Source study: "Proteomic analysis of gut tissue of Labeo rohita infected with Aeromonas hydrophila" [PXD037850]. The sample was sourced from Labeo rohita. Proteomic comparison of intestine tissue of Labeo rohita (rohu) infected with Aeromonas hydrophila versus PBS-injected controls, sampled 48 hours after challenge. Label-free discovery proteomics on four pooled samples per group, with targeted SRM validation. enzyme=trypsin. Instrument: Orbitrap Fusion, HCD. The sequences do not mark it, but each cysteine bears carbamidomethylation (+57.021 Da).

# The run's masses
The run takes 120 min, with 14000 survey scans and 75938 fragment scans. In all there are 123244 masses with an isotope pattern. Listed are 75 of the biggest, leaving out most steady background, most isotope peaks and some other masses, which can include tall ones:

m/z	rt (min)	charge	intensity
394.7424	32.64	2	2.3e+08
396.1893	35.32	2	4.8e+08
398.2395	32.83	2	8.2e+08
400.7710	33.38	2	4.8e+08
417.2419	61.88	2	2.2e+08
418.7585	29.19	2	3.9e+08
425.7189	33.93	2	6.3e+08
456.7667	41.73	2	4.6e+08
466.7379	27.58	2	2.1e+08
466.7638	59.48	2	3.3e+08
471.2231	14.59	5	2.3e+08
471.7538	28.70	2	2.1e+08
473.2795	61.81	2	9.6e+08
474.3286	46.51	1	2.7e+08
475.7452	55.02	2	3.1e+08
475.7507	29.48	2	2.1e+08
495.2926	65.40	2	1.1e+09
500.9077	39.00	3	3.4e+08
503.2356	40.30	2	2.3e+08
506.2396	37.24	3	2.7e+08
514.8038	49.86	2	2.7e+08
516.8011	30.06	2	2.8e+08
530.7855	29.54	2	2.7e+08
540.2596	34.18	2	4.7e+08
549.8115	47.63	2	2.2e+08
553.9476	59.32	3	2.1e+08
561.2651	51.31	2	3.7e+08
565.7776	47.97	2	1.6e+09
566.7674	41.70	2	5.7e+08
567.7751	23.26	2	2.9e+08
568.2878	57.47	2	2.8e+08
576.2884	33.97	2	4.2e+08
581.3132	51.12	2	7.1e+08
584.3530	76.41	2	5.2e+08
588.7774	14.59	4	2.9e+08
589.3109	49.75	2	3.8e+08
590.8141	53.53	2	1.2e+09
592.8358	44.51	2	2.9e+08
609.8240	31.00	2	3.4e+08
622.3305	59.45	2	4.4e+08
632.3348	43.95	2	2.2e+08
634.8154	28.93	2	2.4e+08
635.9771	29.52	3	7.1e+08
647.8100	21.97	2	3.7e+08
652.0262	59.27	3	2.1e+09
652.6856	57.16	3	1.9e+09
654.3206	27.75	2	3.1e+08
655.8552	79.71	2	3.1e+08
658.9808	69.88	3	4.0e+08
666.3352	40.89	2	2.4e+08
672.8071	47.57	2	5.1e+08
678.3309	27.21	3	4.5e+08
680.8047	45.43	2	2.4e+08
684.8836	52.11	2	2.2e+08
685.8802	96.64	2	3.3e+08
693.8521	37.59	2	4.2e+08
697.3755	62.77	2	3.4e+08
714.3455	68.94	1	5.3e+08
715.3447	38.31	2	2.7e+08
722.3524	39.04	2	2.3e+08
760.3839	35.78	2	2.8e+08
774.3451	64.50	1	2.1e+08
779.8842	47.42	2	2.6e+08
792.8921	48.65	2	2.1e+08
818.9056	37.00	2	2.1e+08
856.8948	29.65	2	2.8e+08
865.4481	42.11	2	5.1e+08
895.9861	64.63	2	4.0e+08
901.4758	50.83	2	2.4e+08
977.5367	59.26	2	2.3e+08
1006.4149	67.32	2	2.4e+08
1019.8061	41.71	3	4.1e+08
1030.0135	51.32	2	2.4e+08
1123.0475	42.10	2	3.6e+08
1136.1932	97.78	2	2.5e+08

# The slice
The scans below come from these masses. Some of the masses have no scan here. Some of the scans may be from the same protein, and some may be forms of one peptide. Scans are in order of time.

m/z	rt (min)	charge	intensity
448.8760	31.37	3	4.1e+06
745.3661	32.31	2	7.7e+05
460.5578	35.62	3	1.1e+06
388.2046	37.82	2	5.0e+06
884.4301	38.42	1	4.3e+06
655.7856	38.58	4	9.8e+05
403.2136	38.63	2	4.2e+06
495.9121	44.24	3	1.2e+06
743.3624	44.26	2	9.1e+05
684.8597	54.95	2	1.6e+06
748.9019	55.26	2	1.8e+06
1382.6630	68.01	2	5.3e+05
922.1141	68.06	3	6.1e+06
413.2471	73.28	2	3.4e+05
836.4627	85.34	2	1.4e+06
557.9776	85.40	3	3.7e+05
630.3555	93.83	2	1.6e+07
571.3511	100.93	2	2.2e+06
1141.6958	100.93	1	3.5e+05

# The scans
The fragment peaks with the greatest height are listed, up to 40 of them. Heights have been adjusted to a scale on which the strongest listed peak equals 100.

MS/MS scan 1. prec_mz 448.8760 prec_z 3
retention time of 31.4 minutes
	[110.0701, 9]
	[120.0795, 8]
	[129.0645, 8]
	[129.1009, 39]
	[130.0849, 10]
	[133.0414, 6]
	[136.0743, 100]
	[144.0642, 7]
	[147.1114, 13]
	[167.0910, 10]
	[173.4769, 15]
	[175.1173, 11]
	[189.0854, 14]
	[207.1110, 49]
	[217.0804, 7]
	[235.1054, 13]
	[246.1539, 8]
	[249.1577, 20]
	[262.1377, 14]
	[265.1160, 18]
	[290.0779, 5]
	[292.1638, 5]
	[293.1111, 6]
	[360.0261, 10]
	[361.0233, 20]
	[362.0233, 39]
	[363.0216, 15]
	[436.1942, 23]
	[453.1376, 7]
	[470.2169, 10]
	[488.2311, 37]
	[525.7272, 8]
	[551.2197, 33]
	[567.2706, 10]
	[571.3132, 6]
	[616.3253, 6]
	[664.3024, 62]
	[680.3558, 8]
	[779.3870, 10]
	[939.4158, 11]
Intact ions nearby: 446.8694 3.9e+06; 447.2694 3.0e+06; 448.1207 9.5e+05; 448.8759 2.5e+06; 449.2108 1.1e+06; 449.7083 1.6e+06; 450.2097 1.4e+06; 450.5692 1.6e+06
Putative IDs: {"LYECYKPEDK": 0.99}
Fragment annotation:
y1-H2O 129.1009
y1-NH3 130.0849
C(cam) immonium 133.0414
Y immonium 136.0743
y1 147.1114
a2 249.1577
y2 262.1377
YEC internal 453.1376
y7++ 470.2169
y4 488.2311
y8-H2O++ 525.7272
y5 616.3253
y6 779.3870
y7 939.4158

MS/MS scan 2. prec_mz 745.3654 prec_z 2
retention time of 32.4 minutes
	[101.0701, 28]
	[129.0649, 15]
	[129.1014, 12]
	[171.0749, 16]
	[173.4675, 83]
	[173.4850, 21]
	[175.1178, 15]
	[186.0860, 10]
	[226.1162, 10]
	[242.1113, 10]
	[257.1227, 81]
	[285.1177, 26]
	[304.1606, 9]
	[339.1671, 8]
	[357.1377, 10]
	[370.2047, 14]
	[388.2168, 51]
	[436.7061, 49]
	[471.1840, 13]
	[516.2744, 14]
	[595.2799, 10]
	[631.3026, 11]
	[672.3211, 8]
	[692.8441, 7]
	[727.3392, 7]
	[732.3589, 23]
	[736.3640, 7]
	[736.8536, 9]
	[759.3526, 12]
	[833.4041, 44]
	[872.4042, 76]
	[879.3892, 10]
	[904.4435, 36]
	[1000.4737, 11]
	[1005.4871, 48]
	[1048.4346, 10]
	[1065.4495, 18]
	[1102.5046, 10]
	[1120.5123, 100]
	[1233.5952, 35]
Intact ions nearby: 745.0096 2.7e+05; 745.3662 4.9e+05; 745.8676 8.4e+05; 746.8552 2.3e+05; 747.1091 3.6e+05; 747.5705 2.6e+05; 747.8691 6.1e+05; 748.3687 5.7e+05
Putative IDs: {"AGQIDTATSQNVER": 0.99}
Fragment annotation:
a2 101.0701
b2 129.0649
y1 175.1178
GQ internal 186.0860
b3 257.1227
y2 304.1606
b4 370.2047
y12-H2O++ 672.3211
y6 732.3589
parent-H2O++ 736.3640
parent-NH3++ 736.8536
y7 833.4041
y8 904.4435
y9 1005.4871
y10-H2O 1102.5046
y10 1120.5123
y11 1233.5952

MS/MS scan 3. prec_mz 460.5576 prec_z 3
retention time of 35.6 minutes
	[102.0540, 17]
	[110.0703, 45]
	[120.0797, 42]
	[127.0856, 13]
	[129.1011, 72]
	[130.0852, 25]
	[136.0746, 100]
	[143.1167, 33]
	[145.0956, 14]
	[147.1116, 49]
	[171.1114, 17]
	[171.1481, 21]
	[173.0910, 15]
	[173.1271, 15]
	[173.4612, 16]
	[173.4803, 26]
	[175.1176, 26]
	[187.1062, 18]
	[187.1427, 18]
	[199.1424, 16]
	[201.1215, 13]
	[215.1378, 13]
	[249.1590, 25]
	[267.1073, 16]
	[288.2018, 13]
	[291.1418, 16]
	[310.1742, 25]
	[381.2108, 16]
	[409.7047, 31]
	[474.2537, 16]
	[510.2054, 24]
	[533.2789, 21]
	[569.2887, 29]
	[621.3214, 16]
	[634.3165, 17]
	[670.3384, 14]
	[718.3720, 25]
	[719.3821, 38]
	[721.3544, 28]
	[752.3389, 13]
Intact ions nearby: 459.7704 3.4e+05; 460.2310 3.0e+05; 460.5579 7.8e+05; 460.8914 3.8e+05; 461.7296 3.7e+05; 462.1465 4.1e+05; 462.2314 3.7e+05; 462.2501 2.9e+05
Putative IDs: {"GWHEVTTSTAYK": 0.99}
Fragment annotation:
E immonium 102.0540
H immonium 110.0703
y1-H2O 129.1011
y1-NH3 130.0852
Y immonium 136.0746
y1 147.1116
y2 310.1742
y3 381.2108
b4 510.2054
y5 569.2887
y6 670.3384

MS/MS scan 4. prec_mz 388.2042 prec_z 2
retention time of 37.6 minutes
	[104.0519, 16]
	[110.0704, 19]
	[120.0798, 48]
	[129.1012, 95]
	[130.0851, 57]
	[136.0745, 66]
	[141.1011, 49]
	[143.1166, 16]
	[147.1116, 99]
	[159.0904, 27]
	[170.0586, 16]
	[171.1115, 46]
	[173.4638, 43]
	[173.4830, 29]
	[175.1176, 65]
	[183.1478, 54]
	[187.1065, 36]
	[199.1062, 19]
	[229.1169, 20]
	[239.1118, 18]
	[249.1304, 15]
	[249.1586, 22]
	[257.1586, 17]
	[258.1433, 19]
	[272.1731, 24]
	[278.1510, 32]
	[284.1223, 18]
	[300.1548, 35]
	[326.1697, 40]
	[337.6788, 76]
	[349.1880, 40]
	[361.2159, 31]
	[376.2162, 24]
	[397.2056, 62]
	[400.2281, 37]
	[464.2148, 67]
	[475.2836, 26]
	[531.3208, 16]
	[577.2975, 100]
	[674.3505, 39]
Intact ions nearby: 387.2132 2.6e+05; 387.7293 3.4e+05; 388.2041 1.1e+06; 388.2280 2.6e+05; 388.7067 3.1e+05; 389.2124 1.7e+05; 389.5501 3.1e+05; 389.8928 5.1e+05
Putative IDs: {"TPLDAMK": 0.99}
Fragment annotation:
M immonium 104.0519
y1-H2O 129.1012
y1-NH3 130.0851
y1 147.1116
a2 171.1115
b2 199.1062
y2 278.1510
LDA internal 300.1548
PLD internal 326.1697
y6++ 337.6788
y3 349.1880
PLDA internal 397.2056
y4 464.2148
y5 577.2975
y6 674.3505

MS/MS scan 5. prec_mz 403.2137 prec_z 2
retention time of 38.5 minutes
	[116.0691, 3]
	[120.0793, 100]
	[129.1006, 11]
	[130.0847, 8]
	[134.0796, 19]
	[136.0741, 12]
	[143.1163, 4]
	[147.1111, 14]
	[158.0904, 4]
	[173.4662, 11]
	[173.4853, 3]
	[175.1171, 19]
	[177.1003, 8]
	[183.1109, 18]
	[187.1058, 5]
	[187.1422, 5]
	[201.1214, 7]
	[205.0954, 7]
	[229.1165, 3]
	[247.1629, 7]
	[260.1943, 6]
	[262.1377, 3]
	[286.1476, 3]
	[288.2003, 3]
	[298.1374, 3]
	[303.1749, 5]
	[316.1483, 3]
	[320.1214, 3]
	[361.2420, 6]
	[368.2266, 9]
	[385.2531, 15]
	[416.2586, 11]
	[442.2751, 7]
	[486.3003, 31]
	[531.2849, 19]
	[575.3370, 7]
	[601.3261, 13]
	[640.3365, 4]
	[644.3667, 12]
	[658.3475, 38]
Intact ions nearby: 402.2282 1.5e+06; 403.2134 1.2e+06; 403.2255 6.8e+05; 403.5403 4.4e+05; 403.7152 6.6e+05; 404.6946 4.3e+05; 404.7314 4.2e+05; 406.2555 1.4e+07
Putative IDs: {"FGDTPLR": 0.99}
Fragment annotation:
F immonium 120.0793
y1-NH3 158.0904
y1 175.1171
a2 177.1003
b2 205.0954
y2 288.2003
b3 320.1214
y3-NH3 368.2266
y3 385.2531
y4 486.3003
y5 601.3261
y6-H2O 640.3365
y6 658.3475

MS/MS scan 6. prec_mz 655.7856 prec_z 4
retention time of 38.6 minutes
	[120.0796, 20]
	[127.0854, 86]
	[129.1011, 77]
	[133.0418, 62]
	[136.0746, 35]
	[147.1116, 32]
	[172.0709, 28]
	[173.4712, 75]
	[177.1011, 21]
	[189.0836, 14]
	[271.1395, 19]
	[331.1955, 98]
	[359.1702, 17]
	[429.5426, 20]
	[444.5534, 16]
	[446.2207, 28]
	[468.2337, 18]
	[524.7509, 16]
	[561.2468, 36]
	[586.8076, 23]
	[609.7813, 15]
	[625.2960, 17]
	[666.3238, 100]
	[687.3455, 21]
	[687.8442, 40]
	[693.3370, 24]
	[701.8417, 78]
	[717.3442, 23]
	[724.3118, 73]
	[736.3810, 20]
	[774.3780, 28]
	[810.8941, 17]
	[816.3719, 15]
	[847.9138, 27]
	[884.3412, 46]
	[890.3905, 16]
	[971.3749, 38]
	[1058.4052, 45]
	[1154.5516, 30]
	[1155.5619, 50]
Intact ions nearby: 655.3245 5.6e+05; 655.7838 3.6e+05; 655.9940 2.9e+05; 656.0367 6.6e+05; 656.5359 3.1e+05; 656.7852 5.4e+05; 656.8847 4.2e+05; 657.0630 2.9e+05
Putative IDs: {"LKDELHHTGWNACSSCYDDPSK": 0.90}
Fragment annotation:
y1-H2O 129.1011
C(cam) immonium 133.0418
Y immonium 136.0746
y1 147.1116
y3 331.1955
b11+++ 444.5534
y4 446.2207
b12+++ 468.2337
y5 561.2468
b11++ 666.3238
b12-NH3++ 693.3370
b12++ 701.8417
y6 724.3118
b14-H2O++ 816.3719
y7 884.3412
y8 971.3749
y9 1058.4052

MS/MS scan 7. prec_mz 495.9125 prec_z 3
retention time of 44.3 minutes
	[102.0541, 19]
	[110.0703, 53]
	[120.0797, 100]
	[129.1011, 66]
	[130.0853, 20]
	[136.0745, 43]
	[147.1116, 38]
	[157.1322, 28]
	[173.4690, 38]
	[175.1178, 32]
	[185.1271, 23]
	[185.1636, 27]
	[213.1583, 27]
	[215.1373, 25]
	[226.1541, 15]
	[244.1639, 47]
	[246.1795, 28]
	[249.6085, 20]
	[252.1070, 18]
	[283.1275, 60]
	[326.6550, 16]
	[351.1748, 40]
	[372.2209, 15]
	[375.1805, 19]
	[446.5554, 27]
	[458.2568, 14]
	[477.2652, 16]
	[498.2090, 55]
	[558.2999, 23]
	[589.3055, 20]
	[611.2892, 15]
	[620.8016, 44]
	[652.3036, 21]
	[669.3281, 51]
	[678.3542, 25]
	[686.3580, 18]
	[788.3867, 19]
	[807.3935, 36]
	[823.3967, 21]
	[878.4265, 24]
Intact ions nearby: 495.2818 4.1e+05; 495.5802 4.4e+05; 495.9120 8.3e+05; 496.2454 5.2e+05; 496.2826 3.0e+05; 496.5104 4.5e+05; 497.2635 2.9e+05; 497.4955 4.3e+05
Putative IDs: {"HNVM[+15.9949]ISTEWGAPK": 0.99}
Fragment annotation:
E immonium 102.0541
H immonium 110.0703
y1-H2O 129.1011
y1-NH3 130.0853
y1 147.1116
y2-H2O 226.1541
y2 244.1639
b4++ 249.6085
b2 252.1070
b3 351.1748
y4 372.2209
b4 498.2090
y5 558.2999
b5 611.2892
y6-H2O 669.3281
y7 788.3867

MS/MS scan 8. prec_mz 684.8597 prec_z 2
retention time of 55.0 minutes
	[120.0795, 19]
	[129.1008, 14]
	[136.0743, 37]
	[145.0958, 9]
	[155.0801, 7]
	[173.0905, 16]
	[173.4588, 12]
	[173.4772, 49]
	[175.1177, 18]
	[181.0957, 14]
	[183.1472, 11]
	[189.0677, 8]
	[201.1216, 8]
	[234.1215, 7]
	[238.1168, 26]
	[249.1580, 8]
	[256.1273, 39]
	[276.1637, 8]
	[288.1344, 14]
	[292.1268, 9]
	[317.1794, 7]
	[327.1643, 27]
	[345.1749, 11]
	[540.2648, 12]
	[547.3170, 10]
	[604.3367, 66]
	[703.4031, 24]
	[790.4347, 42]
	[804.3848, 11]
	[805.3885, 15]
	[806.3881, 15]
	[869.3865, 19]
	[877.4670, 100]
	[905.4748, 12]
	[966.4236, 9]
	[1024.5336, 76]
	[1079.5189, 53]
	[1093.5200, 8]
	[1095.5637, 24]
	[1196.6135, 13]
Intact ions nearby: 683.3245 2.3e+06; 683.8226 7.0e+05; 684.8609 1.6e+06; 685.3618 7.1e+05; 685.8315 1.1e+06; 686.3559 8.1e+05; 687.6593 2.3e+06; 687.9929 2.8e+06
Putative IDs: {"ATTAFSSVGSAITR": 0.99}
Fragment annotation:
F immonium 120.0795
a2 145.0958
b2-H2O 155.0801
b2 173.0905
y1 175.1177
b3-H2O 256.1273
y2 276.1637
a4 317.1794
b4-H2O 327.1643
b4 345.1749
y5 547.3170
y6 604.3367
y7 703.4031
y8 790.4347
b9-H2O 804.3848
y9 877.4670
y10 1024.5336
y11 1095.5637
y12 1196.6135

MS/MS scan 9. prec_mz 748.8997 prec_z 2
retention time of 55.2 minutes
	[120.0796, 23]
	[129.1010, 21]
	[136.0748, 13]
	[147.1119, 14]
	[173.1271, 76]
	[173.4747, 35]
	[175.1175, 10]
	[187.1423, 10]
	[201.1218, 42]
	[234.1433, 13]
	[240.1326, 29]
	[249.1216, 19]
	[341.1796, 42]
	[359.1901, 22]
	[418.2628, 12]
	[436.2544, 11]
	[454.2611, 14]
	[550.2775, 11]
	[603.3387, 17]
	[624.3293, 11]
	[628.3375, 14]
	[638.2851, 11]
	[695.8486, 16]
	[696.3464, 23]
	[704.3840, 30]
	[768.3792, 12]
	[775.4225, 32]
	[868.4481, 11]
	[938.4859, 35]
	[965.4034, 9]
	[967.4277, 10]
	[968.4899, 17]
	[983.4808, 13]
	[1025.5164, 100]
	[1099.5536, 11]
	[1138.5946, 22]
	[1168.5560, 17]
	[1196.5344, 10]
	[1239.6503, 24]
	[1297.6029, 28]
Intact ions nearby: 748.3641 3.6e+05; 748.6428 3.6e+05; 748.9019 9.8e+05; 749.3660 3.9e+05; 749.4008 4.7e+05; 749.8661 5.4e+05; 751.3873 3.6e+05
Putative IDs: {"GTVTISYATGQALSK": 0.99}
Fragment annotation:
y1-H2O 129.1010
Y immonium 136.0748
y1 147.1119
y2 234.1433
b3-H2O 240.1326
b4-H2O 341.1796
b4 359.1901
y4 418.2628
b5-H2O 454.2611
y6 603.3387
y7 704.3840
y8 775.4225
y9 938.4859
y10 1025.5164
y11 1138.5946
y12 1239.6503
Likely co-fragmented peptide: TVEGQDMLYQSVK/2 at m/z 749.37, with b2 201.1218, y5 624.3293, y7 868.4481, y8 983.4808, y10 1168.5560, y11 1297.6029

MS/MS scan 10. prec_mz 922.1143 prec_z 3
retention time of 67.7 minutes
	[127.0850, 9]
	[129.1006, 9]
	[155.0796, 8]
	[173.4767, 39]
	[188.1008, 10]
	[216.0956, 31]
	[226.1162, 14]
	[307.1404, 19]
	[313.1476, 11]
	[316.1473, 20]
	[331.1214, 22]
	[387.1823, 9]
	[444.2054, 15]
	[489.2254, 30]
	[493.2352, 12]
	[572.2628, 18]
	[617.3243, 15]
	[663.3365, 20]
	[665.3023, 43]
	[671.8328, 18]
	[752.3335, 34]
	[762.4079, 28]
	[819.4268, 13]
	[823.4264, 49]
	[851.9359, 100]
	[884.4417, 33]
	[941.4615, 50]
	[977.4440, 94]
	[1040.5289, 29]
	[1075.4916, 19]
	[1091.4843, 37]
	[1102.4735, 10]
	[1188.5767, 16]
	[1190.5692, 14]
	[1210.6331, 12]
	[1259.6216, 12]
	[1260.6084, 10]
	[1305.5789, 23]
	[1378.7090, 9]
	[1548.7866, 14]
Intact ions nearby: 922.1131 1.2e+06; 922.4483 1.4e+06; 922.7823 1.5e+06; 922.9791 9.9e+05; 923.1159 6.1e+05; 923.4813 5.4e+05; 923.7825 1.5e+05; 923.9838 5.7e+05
Putative IDs: {"NTDIQKPDYLATVDVNPQSPNFCK": 0.99}
Fragment annotation:
y1-H2O 129.1006
a2 188.1008
b2 216.0956
PQ internal 226.1162
y2 307.1404
PQS internal 313.1476
TVD internal 316.1473
b3 331.1214
ATVD internal 387.1823
b4 444.2054
y8++ 489.2254
b5 572.2628
y5 665.3023
b12-H2O++ 671.8328
y6 752.3335
y8 977.4440
b9 1075.4916
y9 1091.4843
b10 1188.5767
b11 1259.6216
y11 1305.5789

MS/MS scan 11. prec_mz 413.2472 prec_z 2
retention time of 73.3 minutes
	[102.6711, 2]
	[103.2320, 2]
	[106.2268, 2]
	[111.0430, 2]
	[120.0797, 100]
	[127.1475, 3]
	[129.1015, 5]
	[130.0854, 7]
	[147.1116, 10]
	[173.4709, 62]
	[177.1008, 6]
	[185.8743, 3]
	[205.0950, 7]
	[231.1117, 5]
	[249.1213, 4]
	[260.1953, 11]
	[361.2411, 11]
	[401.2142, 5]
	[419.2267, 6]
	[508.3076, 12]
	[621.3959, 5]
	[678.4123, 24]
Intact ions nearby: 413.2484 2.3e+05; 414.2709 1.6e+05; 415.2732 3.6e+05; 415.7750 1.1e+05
Putative IDs: {"FGIFTLK": 0.99}
Fragment annotation:
F immonium 120.0797
y1-H2O 129.1015
y1-NH3 130.0854
y1 147.1116
a2 177.1008
b2 205.0950
FT-H2O internal 231.1117
FT internal 249.1213
y2 260.1953
y3 361.2411
GIFT internal 419.2267
y4 508.3076
y5 621.3959
y6 678.4123

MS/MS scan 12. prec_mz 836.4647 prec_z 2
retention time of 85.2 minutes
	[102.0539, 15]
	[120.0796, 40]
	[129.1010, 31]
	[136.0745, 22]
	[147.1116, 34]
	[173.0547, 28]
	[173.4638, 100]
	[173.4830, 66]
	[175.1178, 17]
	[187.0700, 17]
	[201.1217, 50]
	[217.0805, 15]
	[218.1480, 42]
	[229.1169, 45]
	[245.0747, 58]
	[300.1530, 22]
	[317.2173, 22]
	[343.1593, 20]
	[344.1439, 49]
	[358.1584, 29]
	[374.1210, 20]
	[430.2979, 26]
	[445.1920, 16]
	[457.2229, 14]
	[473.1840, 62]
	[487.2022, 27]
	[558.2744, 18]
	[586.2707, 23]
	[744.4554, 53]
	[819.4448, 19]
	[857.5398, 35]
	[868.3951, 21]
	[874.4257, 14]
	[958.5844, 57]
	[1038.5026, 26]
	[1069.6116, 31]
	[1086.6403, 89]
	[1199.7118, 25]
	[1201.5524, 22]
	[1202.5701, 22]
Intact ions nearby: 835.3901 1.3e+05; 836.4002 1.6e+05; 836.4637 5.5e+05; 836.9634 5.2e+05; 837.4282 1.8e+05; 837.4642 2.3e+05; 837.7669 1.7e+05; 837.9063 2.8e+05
Putative IDs: {"VEDEIQTLSQVLVAK": 0.99}
Fragment annotation:
E immonium 102.0539
y1-H2O 129.1010
y1 147.1116
a2 201.1217
ED-CO internal 217.0805
y2 218.1480
b2 229.1169
ED internal 245.0747
y3 317.2173
b3 344.1439
DEI internal 358.1584
y4 430.2979
a4 445.1920
b4 473.1840
EDEI internal 487.2022
a5 558.2744
b5 586.2707
y7 744.4554
y8 857.5398
y9 958.5844
y10-NH3 1069.6116
y10 1086.6403
y11 1199.7118

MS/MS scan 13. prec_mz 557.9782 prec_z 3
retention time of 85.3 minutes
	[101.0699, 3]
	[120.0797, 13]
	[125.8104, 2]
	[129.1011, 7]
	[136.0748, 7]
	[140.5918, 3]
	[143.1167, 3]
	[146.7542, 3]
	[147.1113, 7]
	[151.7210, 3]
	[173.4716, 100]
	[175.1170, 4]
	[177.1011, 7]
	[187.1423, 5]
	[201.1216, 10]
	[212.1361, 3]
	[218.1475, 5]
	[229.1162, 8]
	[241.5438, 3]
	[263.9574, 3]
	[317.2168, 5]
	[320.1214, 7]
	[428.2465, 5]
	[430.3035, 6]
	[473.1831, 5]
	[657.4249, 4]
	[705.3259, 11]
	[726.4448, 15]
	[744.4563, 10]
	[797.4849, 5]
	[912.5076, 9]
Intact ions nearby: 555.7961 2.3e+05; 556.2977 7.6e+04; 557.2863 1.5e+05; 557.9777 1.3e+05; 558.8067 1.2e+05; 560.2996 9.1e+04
The same neutral mass as scan 12, in a different charge state and at about the same time. The peaks in common include that scan's b2, b4, y1, y2, y3, y4 and y7.
Putative IDs: {"VEDEIQTLSQVLVAK": 0.99}
Fragment annotation:
Q immonium 101.0699
y1-H2O 129.1011
y1 147.1113
a2 201.1216
y2 218.1475
b2 229.1162
y3 317.2168
LSQV internal 428.2465
y4 430.3035
b4 473.1831
y6 657.4249
y7-H2O 726.4448
y7 744.4563

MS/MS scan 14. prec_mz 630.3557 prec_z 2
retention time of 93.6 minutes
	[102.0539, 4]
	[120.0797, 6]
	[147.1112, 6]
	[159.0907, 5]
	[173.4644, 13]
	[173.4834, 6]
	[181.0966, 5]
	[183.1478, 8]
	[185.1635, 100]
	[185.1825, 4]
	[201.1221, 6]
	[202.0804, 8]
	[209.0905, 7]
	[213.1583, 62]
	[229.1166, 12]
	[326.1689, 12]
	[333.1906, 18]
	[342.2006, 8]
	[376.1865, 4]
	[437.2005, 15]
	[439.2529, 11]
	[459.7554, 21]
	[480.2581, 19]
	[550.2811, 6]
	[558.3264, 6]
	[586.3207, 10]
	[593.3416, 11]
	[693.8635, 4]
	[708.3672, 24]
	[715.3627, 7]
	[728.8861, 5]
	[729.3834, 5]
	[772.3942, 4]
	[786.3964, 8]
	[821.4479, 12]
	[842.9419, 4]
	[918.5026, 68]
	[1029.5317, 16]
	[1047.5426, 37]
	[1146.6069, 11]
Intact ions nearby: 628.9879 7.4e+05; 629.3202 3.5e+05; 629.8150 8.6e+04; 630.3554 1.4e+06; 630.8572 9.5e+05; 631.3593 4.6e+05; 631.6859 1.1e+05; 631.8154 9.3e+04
Putative IDs: {"IVEPIDLFWK": 0.99}
Fragment annotation:
E immonium 102.0539
F immonium 120.0797
y1 147.1112
W immonium 159.0907
a2 185.1635
VE-CO internal 201.1221
b2 213.1583
VE internal 229.1166
VEP internal 326.1689
y2 333.1906
b3 342.2006
DLF internal 376.1865
b4 439.2529
y7++ 459.7554
y3 480.2581
PIDLF internal 586.3207
y4 593.3416
y5 708.3672
PIDLFW internal 772.3942
y6 821.4479
y7 918.5026
y8-H2O 1029.5317
y8 1047.5426
y9 1146.6069

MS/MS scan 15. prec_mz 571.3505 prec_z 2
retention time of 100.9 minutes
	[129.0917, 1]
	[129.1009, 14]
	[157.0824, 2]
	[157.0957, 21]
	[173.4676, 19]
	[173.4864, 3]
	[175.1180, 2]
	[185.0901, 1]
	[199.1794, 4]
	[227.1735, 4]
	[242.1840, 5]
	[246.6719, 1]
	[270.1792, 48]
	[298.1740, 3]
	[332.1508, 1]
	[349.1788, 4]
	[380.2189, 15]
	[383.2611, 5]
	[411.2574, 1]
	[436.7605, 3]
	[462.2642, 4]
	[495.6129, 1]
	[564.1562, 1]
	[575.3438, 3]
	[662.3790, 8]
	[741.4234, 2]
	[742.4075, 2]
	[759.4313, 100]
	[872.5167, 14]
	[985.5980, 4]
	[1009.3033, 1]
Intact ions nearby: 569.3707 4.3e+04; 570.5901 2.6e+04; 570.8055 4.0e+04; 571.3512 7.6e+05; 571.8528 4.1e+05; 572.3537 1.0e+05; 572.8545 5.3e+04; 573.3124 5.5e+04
Putative IDs: {"[+43.0058]-LILPSLISSR": 0.85}
Fragment annotation:
a1 129.1009
b1 157.0957
y1 175.1180
PS internal 185.0901
IL-CO internal 199.1794
IL internal 227.1735
a2 242.1840
b2 270.1792
LPS internal 298.1740
y3-NH3 332.1508
y3 349.1788
y7++ 380.2189
b3 383.2611
ILPS internal 411.2574
y8++ 436.7605
y4 462.2642
y5 575.3438
y6 662.3790
y7-H2O 741.4234
y7-NH3 742.4075
y7 759.4313
y8 872.5167
y9 985.5980

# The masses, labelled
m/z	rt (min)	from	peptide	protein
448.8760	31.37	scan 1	LYECYKPEDK	asparaginase (A0A498LWT1)
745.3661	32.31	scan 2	AGQIDTATSQNVER	Uridine 5'-monophosphate synthase (A0A498N4V9)
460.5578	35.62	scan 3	GWHEVTTSTAYK	Tumor D52-like isoform X3 (A0A498MLK3)
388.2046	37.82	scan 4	TPLDAMK	Methanethiol oxidase (A0ABQ8LWP1)
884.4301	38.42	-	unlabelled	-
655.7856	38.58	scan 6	LKDELHHTGWNACSSCYDDPSK	Methanethiol oxidase (A0ABQ8LWP1)
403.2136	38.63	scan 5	FGDTPLR	asparaginase (A0A498LWT1)
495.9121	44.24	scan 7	HNVM[+15.9949]ISTEWGAPK	Methanethiol oxidase (A0ABQ8LWP1)
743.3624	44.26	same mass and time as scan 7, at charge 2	HNVM[+15.9949]ISTEWGAPK	Methanethiol oxidase (A0ABQ8LWP1)
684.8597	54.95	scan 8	ATTAFSSVGSAITR	Tumor D52-like isoform X3 (A0A498MLK3)
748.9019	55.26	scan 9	GTVTISYATGQALSK	asparaginase (A0A498LWT1)
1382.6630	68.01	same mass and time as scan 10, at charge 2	NTDIQKPDYLATVDVNPQSPNFCK	Methanethiol oxidase (A0ABQ8LWP1)
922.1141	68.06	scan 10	NTDIQKPDYLATVDVNPQSPNFCK	Methanethiol oxidase (A0ABQ8LWP1)
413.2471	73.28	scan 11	FGIFTLK	Uridine 5'-monophosphate synthase (A0A498N4V9)
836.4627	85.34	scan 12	VEDEIQTLSQVLVAK	Tumor D52-like isoform X3 (A0A498MLK3)
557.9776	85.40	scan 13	VEDEIQTLSQVLVAK	Tumor D52-like isoform X3 (A0A498MLK3)
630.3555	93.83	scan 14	IVEPIDLFWK	Methanethiol oxidase (A0ABQ8LWP1)
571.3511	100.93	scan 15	[+43.0058]-LILPSLISSR	Methanethiol oxidase (A0ABQ8LWP1)
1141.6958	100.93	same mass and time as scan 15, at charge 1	[+43.0058]-LILPSLISSR	Methanethiol oxidase (A0ABQ8LWP1)

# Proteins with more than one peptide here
- Scans 1, 5 and 9: 3 peptides of asparaginase (ROHU_030030, A0A498LWT1). These scans cover residues 70-79, 323-337 and 486-492 of its 613 residues.
- Scans 2 and 11: 2 peptides of Uridine 5'-monophosphate synthase (ROHU_019575, A0A498N4V9). These scans cover residues 21-27 and 184-197 of its 480 residues.
- Scans 3, 8, 12 and 13: 3 peptides of Tumor D52-like isoform X3 (ROHU_006784, A0A498MLK3). These scans cover residues 84-98, 124-135 and 148-161 of its 223 residues.
- Scans 4, 6, 7, 10, 14 and 15: 6 peptides of Methanethiol oxidase (H4Q32_017369, A0ABQ8LWP1). These scans cover residues 14-20, 35-58, 68-89, 94-103, 109-118 and 184-196 of its 436 residues.